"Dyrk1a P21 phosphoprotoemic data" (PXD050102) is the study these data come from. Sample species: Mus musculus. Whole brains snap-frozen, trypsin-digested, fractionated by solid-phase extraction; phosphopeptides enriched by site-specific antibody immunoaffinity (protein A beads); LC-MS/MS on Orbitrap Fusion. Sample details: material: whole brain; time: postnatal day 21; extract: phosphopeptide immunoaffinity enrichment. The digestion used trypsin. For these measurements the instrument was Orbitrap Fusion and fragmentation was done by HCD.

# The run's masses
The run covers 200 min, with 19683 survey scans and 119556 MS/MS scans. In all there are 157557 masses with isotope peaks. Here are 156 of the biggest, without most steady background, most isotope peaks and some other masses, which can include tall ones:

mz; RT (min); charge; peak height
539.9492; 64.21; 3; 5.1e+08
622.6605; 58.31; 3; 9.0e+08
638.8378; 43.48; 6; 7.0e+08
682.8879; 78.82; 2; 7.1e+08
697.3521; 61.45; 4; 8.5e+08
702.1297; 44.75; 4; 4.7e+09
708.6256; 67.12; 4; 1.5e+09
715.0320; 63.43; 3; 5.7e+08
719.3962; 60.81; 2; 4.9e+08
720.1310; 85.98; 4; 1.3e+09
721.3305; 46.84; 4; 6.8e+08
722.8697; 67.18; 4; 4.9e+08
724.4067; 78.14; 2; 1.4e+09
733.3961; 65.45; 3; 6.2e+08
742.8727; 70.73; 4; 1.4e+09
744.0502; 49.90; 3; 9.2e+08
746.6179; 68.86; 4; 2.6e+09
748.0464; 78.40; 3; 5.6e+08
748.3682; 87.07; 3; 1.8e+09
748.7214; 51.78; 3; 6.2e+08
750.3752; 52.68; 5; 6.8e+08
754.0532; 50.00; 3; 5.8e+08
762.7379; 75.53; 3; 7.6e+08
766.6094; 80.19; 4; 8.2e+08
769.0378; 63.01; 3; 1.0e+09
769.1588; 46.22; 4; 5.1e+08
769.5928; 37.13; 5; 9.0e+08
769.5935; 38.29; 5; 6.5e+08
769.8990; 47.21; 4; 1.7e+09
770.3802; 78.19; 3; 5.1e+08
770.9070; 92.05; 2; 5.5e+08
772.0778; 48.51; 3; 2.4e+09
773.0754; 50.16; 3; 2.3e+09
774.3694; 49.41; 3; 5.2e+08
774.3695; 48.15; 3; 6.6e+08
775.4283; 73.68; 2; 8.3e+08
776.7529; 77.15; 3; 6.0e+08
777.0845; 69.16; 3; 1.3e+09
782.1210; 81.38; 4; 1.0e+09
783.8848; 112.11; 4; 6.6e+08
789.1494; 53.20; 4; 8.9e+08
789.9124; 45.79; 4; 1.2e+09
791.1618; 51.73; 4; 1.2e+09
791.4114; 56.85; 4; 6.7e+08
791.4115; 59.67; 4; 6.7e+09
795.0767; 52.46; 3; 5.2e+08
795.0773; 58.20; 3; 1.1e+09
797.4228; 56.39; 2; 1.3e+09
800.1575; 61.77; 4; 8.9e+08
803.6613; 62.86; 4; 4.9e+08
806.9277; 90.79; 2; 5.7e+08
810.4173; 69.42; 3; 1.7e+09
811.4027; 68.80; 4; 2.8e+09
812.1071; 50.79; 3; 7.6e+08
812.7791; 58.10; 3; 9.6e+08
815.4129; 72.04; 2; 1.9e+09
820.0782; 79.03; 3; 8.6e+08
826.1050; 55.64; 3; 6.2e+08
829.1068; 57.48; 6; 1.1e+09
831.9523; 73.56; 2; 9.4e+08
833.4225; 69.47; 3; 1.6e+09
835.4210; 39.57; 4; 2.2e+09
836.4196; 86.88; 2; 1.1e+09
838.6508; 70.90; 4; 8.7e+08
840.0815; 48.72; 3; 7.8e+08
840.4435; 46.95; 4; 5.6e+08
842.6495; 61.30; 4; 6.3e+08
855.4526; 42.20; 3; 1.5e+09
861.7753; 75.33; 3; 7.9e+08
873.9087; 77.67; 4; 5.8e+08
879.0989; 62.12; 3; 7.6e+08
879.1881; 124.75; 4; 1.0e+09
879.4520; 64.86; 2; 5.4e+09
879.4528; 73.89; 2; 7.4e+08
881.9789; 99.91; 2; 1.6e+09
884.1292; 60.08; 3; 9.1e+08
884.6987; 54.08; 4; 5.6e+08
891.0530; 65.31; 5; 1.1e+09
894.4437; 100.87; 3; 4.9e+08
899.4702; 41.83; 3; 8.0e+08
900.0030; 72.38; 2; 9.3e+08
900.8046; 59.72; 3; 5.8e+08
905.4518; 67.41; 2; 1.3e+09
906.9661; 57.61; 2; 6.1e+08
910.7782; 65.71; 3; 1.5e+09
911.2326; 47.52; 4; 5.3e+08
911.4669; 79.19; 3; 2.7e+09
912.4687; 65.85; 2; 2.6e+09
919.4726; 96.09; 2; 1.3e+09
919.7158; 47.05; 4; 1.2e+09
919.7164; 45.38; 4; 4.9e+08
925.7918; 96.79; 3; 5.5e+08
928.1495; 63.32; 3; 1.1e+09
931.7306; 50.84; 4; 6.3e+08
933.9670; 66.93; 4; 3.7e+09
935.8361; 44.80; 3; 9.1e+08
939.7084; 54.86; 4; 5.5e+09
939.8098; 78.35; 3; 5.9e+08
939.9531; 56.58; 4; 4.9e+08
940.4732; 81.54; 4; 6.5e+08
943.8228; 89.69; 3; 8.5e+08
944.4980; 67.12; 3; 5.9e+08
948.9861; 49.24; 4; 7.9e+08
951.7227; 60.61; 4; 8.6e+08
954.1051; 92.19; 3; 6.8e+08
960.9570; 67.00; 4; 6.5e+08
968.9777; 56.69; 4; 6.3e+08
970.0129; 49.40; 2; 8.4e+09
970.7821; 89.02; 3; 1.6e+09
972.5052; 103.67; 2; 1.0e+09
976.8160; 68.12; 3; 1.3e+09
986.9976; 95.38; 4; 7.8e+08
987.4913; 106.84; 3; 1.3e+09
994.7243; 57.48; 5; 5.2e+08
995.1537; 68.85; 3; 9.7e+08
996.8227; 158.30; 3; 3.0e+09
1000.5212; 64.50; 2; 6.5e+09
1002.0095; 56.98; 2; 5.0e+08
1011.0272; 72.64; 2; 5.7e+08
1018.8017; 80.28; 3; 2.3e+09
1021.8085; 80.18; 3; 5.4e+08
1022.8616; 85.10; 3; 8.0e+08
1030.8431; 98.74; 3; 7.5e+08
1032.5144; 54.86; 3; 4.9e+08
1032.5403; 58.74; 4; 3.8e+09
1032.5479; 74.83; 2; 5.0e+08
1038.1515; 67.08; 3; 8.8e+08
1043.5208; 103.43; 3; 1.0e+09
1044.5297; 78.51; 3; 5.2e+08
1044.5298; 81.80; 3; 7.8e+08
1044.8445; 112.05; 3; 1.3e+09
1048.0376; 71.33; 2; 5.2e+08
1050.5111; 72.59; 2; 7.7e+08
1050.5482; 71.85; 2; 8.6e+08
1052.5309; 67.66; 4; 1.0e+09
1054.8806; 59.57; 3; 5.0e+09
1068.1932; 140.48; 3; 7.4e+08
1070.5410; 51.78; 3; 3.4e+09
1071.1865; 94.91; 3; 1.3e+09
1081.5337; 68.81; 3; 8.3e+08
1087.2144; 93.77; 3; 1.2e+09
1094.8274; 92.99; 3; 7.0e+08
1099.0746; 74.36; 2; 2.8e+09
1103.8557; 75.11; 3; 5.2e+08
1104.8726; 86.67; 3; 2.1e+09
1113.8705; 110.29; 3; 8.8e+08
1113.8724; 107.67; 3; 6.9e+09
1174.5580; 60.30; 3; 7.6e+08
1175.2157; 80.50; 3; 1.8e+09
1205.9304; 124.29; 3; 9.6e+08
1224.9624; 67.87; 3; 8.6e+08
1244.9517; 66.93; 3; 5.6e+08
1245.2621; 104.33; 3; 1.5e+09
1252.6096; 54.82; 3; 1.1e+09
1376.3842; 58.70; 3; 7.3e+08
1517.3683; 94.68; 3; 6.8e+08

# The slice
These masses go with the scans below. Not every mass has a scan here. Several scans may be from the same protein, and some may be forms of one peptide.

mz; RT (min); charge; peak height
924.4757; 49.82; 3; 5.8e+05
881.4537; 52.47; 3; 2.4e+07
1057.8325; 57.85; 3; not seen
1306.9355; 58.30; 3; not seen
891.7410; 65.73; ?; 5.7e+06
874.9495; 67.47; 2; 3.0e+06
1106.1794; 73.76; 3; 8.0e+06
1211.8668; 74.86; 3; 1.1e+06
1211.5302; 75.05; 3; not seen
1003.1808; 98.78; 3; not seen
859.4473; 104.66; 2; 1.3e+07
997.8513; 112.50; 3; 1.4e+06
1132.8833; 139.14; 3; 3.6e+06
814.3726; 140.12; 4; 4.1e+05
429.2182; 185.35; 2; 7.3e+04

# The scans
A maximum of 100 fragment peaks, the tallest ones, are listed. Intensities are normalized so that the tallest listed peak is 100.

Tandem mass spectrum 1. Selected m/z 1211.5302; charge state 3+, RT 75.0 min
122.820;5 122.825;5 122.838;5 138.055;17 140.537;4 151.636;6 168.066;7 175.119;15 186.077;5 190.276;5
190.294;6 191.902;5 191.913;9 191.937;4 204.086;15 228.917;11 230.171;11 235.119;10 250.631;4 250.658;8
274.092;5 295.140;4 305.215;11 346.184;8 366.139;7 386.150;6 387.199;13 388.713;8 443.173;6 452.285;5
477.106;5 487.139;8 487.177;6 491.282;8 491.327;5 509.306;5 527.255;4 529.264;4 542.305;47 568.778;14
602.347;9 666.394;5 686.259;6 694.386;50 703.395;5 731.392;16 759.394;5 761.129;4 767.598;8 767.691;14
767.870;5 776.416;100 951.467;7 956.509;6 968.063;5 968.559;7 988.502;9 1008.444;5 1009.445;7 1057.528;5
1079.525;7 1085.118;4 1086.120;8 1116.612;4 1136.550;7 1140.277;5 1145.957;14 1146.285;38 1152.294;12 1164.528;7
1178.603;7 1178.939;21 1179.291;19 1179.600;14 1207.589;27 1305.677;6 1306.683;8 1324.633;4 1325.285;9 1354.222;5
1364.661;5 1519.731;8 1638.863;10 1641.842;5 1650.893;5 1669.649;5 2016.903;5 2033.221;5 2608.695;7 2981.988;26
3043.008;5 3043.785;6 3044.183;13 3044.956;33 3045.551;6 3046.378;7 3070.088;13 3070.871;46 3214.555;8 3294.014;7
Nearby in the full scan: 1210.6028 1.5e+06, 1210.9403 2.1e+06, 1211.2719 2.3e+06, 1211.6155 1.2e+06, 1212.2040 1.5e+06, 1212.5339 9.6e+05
Fragment ions: 175.119 y1 +R | 346.184 y4 +GGG | 542.305 y6 +PV | 776.416 y8 +PH | 388.713 y8^2+ | 988.502 y10 +PD | 452.285 b1 +[TMTpro]-F | 509.306 b2 +G | 694.386 b4 +GQ | 951.467 b6 +PC[Carbamidomethyl] | 1079.525 b7 +Q | 1136.550 b8 +G | 1207.589 b9 +A | 1519.731 b13 | 759.394 y8-NH3 | 1057.528 y11-H3PO4 | 529.264 y11-H3PO4^2+ | 1008.444 y20-H3PO4^2+ | 666.394 a4 | 1179.600 a9 | 386.150 int QPC[Carbamidomethyl] | 443.173 int GQPC[Carbamidomethyl] | 305.215 tag ion
Proposed peptide: [TMTpro]-FGGQPC[Carbamidomethyl]QGAPGSAPC[Carbamidomethyl]GQAGDSWS[Phospho]PDPHPVGGGR
Confidence: fairly confident, 90%

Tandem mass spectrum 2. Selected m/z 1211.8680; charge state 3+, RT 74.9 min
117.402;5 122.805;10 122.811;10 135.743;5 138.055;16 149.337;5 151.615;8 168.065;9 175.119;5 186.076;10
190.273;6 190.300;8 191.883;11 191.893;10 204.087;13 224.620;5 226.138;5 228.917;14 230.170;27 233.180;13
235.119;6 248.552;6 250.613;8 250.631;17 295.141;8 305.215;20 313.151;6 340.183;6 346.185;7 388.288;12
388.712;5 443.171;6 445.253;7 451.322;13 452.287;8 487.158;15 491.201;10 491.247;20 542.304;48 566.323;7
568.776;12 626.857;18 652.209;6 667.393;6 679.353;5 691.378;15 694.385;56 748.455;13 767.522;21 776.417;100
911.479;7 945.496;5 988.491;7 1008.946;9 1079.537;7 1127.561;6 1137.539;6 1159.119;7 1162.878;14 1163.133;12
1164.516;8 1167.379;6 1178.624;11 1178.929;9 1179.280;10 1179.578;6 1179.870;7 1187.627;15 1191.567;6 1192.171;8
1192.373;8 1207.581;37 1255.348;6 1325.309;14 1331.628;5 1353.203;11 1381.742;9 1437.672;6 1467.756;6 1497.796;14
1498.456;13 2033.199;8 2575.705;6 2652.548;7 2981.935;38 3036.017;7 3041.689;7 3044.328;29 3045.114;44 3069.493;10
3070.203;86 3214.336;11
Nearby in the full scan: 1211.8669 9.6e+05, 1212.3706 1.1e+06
Fragment ions: 175.119 y1 +R | 346.185 y4 +GGG | 445.253 y5 +V | 542.304 y6 +P | 679.353 y7 +H | 340.183 y7^2+ | 776.417 y8 +P | 388.712 y8^2+ | 988.491 y10 +PD | 452.287 b1 +[TMTpro]-F | 566.323 b3 +GG | 694.385 b4 +Q | 1079.537 b7 +PC[Carbamidomethyl]Q | 1207.581 b9 +GA | 1164.516 y24-H3PO4^2+ | 313.151 int APGS | 443.171 int GQPC[Carbamidomethyl] | 305.215 tag ion
Proposed peptide: [TMTpro]-FGGQPC[Carbamidomethyl]QGAPGSAPC[Carbamidomethyl]GQAGDSWS[Phospho]PDPHPVGGGR with an M+1 precursor
Confidence: tentative, 45%
Other contenders: [TMTpro]-FGGQPC[Carbamidomethyl]QGAPGS[Phospho]APC[Carbamidomethyl]GQAGDSWSPDPHPVGGGR with an M+1 precursor - doubtful, 30%; [TMTpro]-FGGQPC[Carbamidomethyl]QGAPGSAPC[Carbamidomethyl]GQAGDS[Phospho]WSPDPHPVGGGR with an M+1 precursor - doubtful, 15%

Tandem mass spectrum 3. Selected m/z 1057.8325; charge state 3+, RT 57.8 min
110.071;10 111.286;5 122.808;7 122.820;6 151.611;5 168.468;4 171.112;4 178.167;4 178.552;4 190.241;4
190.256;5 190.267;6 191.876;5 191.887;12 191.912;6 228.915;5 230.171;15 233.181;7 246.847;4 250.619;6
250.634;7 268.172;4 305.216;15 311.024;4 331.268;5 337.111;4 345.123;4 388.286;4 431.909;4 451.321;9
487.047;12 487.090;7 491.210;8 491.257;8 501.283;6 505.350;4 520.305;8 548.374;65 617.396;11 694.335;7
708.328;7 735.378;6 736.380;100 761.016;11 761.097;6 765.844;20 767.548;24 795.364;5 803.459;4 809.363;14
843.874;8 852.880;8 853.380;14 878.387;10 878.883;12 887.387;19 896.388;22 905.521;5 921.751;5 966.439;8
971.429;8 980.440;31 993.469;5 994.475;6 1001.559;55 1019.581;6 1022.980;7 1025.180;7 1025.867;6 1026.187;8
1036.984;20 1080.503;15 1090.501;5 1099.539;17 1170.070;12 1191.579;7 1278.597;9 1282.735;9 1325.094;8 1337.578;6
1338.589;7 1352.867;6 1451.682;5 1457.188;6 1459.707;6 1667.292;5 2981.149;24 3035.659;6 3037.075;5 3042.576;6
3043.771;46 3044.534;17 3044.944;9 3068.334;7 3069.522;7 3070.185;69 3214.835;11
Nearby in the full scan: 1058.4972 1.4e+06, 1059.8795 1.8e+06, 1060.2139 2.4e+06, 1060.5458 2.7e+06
Fragment ions: 451.321 y1 +K[TMTpro] | 548.374 y2 +P | 1099.539 y7 | 520.305 b2 +[TMTpro]-SQ | 736.380 b4 +TD | 993.469 b6 +PC[Carbamidomethyl] | 1080.503 b7 +S | 1278.597 b9 +PT | 708.328 b10^2+ +H | 765.844 b11^2+ +D | 809.363 b12^2+ +S | 852.880 b13^2+ +S | 896.388 b14^2+ +S | 980.440 b16^2+ +PA | 1036.984 b17^2+ +L | 617.396 y3-H3PO4 | 803.459 y5-H3PO4 | 1001.559 y7-H3PO4 | 501.283 y7-H3PO4^2+ | 1282.735 y10-H3PO4 | 843.874 b13-H2O^2+ | 887.387 b14-H2O^2+ | 971.429 b16-H2O^2+ | 1025.180 precursor-H3PO4^3+ | 345.123 int PC[Carbamidomethyl]S | 110.071 imm. H | 305.216 tag ion | 853.380 b13^2+ M+1 | 994.475 b6 M+1
Proposed peptide: [TMTpro]-SQTDPC[Carbamidomethyl]SPTHDSSSPALPTGES[Phospho]PK[TMTpro]
Confidence: confident, 98%

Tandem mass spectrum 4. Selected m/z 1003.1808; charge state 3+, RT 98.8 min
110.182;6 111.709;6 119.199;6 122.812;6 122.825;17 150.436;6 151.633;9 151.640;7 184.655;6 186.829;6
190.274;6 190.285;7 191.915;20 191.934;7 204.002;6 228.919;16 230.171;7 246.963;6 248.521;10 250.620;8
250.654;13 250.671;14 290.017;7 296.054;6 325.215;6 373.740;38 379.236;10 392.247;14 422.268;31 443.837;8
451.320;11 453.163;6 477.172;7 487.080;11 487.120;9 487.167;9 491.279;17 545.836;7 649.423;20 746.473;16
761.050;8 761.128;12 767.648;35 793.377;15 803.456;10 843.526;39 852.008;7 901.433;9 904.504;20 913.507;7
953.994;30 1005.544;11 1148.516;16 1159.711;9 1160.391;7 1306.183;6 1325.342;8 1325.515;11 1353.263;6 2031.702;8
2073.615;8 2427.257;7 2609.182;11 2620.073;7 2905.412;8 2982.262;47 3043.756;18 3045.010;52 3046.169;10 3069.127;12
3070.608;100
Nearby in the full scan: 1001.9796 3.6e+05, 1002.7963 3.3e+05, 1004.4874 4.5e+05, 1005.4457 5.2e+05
Fragment ions: 451.320 y1 +K[TMTpro] | 649.423 y3 +PT | 325.215 y3^2+ | 746.473 y4 +P | 373.740 y4^2+ | 843.526 y5 +P | 422.268 y5^2+ | 793.377 b4 | 1148.516 b7 +PEE
Proposed peptide: [TMTpro]-M[Oxidation]PDEPEEPVVTVSS[Phospho]PAVPPPTK[TMTpro]
Confidence: tentative, 60%
Other contenders: [TMTpro]-M[Oxidation]PDEPEEPVVTVS[Phospho]SPAVPPPTK[TMTpro] - doubtful, 20%; [TMTpro]-M[Oxidation]PDEPEEPVVT[Phospho]VSSPAVPPPTK[TMTpro] - doubtful, 10%

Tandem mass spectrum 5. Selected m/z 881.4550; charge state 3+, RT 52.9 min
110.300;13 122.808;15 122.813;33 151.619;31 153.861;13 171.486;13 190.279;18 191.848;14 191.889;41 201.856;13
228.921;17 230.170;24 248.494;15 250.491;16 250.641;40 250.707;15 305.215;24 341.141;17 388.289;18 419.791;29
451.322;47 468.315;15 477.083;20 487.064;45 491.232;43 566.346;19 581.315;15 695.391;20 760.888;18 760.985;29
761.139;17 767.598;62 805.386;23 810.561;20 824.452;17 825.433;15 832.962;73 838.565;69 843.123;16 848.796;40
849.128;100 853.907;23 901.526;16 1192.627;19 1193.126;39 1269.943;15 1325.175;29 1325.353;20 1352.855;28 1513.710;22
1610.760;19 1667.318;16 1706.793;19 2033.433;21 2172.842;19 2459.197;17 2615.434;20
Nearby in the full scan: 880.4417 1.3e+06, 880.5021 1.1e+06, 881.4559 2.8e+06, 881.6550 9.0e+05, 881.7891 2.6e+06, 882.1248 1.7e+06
Fragment ions: 451.322 y1 +K[TMTpro] | 566.346 y2 +D | 695.391 y3 +E | 838.565 b2 +[TMTpro]-TK[TMTpro] | 419.791 b2^2+ | 468.315 b3^2+ +P | 805.386 y11-H3PO4^2+ | 1706.793 y12-H3PO4 | 853.907 y12-H3PO4^2+ | 810.561 a2 | 848.796 precursor-H3PO4^3+ | 305.215 tag ion | 849.128 precursor-H3PO4^3+ M+1
Proposed peptide: [TMTpro]-TK[TMTpro]PPPTYES[Phospho]EEEDK[TMTpro]
Confidence: leaning, 65%
Other contenders: [TMTpro]-TK[TMTpro]PPPT[Phospho]YESEEEDK[TMTpro] - doubtful, 20%

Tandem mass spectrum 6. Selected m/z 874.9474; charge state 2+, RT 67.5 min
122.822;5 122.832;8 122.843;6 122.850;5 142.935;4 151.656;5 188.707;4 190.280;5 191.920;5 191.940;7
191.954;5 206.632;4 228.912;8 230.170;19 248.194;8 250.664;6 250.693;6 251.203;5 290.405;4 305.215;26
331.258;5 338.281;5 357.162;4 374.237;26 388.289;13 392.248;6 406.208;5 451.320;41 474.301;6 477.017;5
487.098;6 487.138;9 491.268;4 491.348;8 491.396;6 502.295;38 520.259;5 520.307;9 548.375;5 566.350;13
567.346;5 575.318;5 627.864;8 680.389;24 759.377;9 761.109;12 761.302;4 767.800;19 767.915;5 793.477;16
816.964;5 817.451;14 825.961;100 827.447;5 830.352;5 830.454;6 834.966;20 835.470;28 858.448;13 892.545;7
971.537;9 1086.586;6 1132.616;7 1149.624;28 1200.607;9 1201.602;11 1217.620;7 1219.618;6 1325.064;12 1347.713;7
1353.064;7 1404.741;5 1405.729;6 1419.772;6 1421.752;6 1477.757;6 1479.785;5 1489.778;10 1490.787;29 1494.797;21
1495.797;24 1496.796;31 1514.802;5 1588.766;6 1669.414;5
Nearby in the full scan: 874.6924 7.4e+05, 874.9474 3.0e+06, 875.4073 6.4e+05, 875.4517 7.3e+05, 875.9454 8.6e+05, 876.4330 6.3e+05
Fragment ions: 451.320 y1 +K[TMTpro] | 566.350 y2 +D | 680.389 y3 +N | 793.477 y4 +L | 892.545 y5 +V | 1149.624 y7 +PC[Carbamidomethyl] | 575.318 y7^2+ | 1132.616 y7-NH3 | 502.295 b2-H3PO4 | 759.377 b4-H3PO4 | 858.448 b5-H3PO4 | 971.537 b6-H3PO4 | 1200.607 b8-H3PO4 | 825.961 precursor-H3PO4^2+ | 357.162 int PC[Carbamidomethyl]V | 305.215 tag ion | 1201.602 b8-H3PO4 M+1
Proposed peptide: [TMTpro]-S[Phospho]QPC[Carbamidomethyl]VLNDK[TMTpro]
Confidence: confident, 99%

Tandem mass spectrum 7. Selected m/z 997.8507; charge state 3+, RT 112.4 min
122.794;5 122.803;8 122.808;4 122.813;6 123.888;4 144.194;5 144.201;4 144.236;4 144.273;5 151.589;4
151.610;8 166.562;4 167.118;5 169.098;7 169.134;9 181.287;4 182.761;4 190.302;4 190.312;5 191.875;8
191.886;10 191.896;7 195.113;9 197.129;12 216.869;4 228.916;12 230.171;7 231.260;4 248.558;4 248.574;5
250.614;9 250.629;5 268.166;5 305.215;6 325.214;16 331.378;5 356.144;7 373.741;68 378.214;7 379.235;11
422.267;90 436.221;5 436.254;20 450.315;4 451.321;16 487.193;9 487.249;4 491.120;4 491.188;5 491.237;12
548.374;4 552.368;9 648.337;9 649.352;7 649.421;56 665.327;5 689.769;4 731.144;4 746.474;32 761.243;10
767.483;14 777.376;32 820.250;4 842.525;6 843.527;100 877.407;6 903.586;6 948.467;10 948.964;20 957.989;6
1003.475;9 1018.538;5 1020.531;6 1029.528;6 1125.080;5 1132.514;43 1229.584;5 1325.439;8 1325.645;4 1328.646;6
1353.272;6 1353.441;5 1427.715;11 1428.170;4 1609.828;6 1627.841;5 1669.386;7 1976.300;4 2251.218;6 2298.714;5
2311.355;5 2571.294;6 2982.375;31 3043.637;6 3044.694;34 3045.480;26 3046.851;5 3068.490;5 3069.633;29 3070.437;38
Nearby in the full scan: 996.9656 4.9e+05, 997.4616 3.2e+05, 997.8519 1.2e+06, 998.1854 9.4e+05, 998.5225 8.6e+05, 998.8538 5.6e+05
Fragment ions: 451.321 y1 +K[TMTpro] | 552.368 y2 +T | 649.421 y3 +P | 325.214 y3^2+ | 746.474 y4 +P | 373.741 y4^2+ | 843.527 y5 +P | 422.267 y5^2+ | 436.254 b1 +[TMTpro]-M | 648.337 b3 +PD | 777.376 b4 +E | 1003.475 b6 +PE | 1132.514 b7 +E | 1328.646 b9 +PV | 1427.715 b10 +V | 167.118 int PP-CO | 169.098 int PA | 169.134 int PV-CO | 195.113 int PP | 197.129 int PV | 268.166 int PAV | 356.144 int EPE | 305.215 tag ion
Proposed peptide: [TMTpro]-MPDEPEEPVVTVSS[Phospho]PAVPPPTK[TMTpro]
Confidence: leaning, 80%
Other contenders: [TMTpro]-MPDEPEEPVVTVS[Phospho]SPAVPPPTK[TMTpro] - doubtful, 15%; [TMTpro]-MPDEPEEPVVT[Phospho]VSSPAVPPPTK[TMTpro] - doubtful, 5%

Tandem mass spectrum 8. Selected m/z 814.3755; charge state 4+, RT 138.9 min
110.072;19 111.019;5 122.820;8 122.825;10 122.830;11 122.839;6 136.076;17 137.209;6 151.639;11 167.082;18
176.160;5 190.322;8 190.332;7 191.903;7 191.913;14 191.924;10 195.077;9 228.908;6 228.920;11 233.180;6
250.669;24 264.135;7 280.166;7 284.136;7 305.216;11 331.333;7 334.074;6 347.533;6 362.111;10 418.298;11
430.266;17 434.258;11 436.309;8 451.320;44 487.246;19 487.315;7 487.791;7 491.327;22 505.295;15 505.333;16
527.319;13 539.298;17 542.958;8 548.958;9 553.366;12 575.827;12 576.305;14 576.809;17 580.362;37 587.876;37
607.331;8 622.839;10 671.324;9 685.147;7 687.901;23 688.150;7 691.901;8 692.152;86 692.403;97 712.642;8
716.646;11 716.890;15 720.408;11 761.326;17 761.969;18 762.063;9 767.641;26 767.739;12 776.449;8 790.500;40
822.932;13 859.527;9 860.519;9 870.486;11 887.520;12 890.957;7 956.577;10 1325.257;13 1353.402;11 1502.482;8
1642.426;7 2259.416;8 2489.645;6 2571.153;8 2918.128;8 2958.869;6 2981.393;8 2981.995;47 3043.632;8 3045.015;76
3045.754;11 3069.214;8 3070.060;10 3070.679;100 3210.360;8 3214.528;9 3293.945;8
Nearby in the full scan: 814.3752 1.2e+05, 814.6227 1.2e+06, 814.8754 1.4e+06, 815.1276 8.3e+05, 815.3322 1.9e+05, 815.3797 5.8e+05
Fragment ions: none made
Proposed peptide: unassigned

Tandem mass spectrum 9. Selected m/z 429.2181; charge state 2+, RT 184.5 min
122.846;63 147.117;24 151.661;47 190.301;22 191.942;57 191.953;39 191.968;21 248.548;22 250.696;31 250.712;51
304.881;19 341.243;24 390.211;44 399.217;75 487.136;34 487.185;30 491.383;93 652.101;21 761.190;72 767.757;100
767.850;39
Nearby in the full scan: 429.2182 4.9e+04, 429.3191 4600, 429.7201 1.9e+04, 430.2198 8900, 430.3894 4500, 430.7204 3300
Fragment ions: none made
Proposed peptide: no confident match

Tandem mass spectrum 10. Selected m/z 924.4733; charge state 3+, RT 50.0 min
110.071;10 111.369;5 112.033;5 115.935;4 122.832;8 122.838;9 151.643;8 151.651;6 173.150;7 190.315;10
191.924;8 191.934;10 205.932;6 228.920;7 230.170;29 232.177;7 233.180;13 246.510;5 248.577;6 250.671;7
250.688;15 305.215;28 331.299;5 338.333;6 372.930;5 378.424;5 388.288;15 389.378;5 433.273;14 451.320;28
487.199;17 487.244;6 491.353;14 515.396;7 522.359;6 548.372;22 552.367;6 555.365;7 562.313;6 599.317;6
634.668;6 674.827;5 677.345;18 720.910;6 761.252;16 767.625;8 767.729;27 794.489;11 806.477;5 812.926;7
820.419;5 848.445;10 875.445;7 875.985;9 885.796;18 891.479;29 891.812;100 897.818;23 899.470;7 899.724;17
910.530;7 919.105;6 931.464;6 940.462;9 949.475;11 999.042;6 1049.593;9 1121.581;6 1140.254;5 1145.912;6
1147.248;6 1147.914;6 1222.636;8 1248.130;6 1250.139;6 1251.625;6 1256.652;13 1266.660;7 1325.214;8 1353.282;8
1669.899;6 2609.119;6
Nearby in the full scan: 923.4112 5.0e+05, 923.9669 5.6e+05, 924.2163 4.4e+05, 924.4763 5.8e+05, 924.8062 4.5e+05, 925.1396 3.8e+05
Fragment ions: 451.320 y1 +K[TMTpro] | 552.367 y2 +T | 794.489 y4 +LE | 433.273 b1 +[TMTpro]-Q | 562.313 b2 +E | 677.345 b3 +D | 812.926 b9^2+ | 848.445 b10^2+ +A | 1049.593 y7-H3PO4 | 999.042 y13-H3PO4^2+ | 940.462 b12-H3PO4^2+ | 891.812 precursor-H3PO4^3+ | 305.215 tag ion
Proposed peptide: [TMTpro]-QEDSGQNEK[TMTpro]AS[Phospho]DLETK[TMTpro]
Confidence: confident, 98%

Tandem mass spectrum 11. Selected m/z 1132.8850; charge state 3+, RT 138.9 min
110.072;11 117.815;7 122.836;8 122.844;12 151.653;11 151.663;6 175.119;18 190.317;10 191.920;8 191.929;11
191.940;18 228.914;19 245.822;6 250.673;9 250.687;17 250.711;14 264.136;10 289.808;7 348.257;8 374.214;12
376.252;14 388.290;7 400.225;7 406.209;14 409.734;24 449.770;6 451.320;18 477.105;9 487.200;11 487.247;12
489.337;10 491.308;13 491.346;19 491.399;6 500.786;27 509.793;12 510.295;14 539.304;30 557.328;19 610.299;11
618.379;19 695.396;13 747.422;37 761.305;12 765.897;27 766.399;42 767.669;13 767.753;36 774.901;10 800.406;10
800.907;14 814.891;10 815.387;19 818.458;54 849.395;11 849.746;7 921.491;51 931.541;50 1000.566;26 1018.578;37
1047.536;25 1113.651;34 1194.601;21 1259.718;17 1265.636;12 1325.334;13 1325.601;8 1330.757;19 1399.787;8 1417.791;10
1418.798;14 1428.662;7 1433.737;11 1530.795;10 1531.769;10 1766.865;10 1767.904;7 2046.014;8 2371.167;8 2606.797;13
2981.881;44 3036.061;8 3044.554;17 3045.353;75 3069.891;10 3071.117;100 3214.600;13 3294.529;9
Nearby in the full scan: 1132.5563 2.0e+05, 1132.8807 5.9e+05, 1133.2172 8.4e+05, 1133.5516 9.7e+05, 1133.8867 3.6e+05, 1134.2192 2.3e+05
Fragment ions: 175.119 y1 +R | 539.304 y5 | 695.396 y7 +GV | 921.491 y9 +PE | 814.891 y16^2+ | 1325.601 y26^2+ | 376.252 b1 +[TMTpro]-A | 489.337 b2 +L | 618.379 b3 +E | 747.422 b4 +E | 818.458 b5 +A | 931.541 b6 +L | 1018.578 b7 +S | 1259.718 b9 +IQ | 1330.757 b10 +A | 1417.791 b11 +S | 1047.536 y11-H3PO4 | 1194.601 y12-H3PO4 | 1265.636 y13-H3PO4 | 1433.737 y15-H3PO4 | 1530.795 y16-H3PO4 | 765.897 y16-H3PO4^2+ | 849.395 y17-H3PO4^2+ | 1000.566 b7-H2O | 1113.651 b8-H2O | 1399.787 b11-H2O | 348.257 a1 | 110.072 imm. H | 766.399 y16-H3PO4^2+ M+1 | 1418.798 b11 M+1
Proposed peptide: [TMTpro]-ALEEALSIQASPSS[Phospho]PPAAFGS[Phospho]PEGVGGHLR
Confidence: fairly confident, 95%

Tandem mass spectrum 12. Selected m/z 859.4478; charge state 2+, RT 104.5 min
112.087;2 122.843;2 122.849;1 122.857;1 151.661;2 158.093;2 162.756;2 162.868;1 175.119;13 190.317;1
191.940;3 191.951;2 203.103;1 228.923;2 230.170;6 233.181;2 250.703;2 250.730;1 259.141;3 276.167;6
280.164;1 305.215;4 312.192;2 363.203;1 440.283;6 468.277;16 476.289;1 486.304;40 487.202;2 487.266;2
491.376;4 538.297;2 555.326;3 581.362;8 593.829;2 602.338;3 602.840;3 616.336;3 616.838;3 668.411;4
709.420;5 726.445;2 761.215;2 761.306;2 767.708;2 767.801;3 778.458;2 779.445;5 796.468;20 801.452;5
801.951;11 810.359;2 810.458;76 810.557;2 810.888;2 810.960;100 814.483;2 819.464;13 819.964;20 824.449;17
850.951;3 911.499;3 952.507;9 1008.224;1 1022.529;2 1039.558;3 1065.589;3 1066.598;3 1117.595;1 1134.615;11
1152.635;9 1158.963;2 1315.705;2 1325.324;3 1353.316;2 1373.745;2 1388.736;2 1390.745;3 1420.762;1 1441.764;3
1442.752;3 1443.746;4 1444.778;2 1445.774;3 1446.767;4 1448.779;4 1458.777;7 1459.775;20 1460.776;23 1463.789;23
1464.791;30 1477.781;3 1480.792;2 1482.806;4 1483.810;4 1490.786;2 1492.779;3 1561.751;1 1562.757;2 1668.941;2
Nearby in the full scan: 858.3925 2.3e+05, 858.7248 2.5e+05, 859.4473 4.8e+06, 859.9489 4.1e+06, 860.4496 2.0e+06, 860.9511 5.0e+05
Fragment ions: 175.119 y1 +R | 276.167 y2 +T | 486.304 y4 +PL | 468.277 b1 +[TMTpro]-Y | 581.362 b2 +L | 709.420 b3 +Q | 824.449 b4 +D | 952.507 b5 +Q | 1065.589 b6 +L | 158.093 y1-NH3 | 259.141 y2-NH3 | 555.326 y5-H3PO4 | 668.411 y6-H3PO4 | 796.468 y7-H3PO4 | 911.499 y8-H3PO4 | 1039.558 y9-H3PO4 | 1152.635 y10-H3PO4 | 1134.615 b7-H3PO4 | 440.283 a1 | 810.458 precursor-H3PO4^2+ | 312.192 int PLT | 112.087 imm. R-NH3 | 305.215 tag ion | 810.960 precursor-H3PO4^2+ M+1 | 1066.598 b6 M+1
Proposed peptide: [TMTpro]-YLQDQLS[Phospho]PLTR
Confidence: confident, 99%

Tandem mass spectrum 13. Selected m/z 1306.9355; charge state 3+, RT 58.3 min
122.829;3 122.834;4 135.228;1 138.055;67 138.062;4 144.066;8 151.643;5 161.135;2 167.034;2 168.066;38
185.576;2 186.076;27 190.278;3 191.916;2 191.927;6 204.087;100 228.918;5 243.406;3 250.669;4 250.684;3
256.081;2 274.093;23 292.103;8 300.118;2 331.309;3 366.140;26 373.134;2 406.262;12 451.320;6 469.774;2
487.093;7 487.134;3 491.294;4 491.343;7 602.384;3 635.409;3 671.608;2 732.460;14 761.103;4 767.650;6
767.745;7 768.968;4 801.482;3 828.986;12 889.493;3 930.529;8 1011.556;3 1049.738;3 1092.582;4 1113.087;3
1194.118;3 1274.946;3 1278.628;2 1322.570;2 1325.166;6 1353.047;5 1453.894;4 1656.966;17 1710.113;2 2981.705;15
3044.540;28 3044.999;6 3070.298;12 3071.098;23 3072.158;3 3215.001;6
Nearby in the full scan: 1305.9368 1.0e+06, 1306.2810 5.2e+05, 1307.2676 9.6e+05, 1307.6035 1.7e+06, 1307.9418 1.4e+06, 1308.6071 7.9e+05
Fragment ions: 451.320 y1 +K[TMTpro] | 635.409 y3 +PS | 732.460 y4 +P | 406.262 b1 +[TMTpro]-T | 602.384 b3 +PV | 889.493 b6 +ASE | 1278.628 b9 +C[Carbamidomethyl]TQ | 801.482 y5-H3PO4 | 469.774 y6-H3PO4^2+
Proposed peptide: [TMTpro]-TPVASEC[Carbamidomethyl]TQTDGAEEVAGSC[Carbamidomethyl]PQTTTHS[Phospho]PPSK[TMTpro]
Confidence: fairly confident, 90%

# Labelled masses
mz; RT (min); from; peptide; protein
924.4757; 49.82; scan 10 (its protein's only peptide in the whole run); [TMTpro]-QEDSGQNEK[TMTpro]AS[Phospho]DLETK[TMTpro]; Coil (rests on one peptide)
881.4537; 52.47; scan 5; [TMTpro]-TK[TMTpro]PPPTYES[Phospho]EEEDK[TMTpro] (site uncertain); Brd4
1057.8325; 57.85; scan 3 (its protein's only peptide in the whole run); [TMTpro]-SQTDPC[Carbamidomethyl]SPTHDSSSPALPTGES[Phospho]PK[TMTpro]; Zfp358 (rests on one peptide)
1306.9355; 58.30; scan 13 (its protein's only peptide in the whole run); [TMTpro]-TPVASEC[Carbamidomethyl]TQTDGAEEVAGSC[Carbamidomethyl]PQTTTHS[Phospho]PPSK[TMTpro]; Bap1 (rests on one peptide)
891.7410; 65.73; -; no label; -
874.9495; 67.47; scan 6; [TMTpro]-S[Phospho]QPC[Carbamidomethyl]VLNDK[TMTpro]; Fam53b
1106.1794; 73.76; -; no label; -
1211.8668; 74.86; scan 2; [TMTpro]-FGGQPC[Carbamidomethyl]QGAPGSAPC[Carbamidomethyl]GQAGDSWS[Phospho]PDPHPVGGGR with an M+1 precursor (site uncertain); Fam53b
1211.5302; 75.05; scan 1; [TMTpro]-FGGQPC[Carbamidomethyl]QGAPGSAPC[Carbamidomethyl]GQAGDSWS[Phospho]PDPHPVGGGR; Fam53b
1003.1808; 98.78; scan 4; [TMTpro]-M[Oxidation]PDEPEEPVVTVSS[Phospho]PAVPPPTK[TMTpro] (site uncertain); Brd4
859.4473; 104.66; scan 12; [TMTpro]-YLQDQLS[Phospho]PLTR; Tnip1
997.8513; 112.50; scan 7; [TMTpro]-MPDEPEEPVVTVSS[Phospho]PAVPPPTK[TMTpro] (site uncertain); Brd4
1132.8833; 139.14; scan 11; [TMTpro]-ALEEALSIQASPSS[Phospho]PPAAFGS[Phospho]PEGVGGHLR; Tnip1
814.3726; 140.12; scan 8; no label; -
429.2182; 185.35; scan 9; no label; -

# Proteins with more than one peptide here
- Scans 1, 2 and 6: 2 peptides of Protein FAM53B (Fam53b, Q8BGR5). These scans cover residues 191-223 and 269-277 of its 422 residues.
- Scans 4, 5 and 7: 2 peptides of Bromodomain-containing protein 4 (Brd4, Q9ESU6). These scans cover residues 458-479 and 594-607 of its 1400 residues.
- Scans 11 and 12: 2 peptides of TNFAIP3-interacting protein 1 (Tnip1, Q9WUU8). These scans cover residues 410-420 and 435-464 of its 647 residues.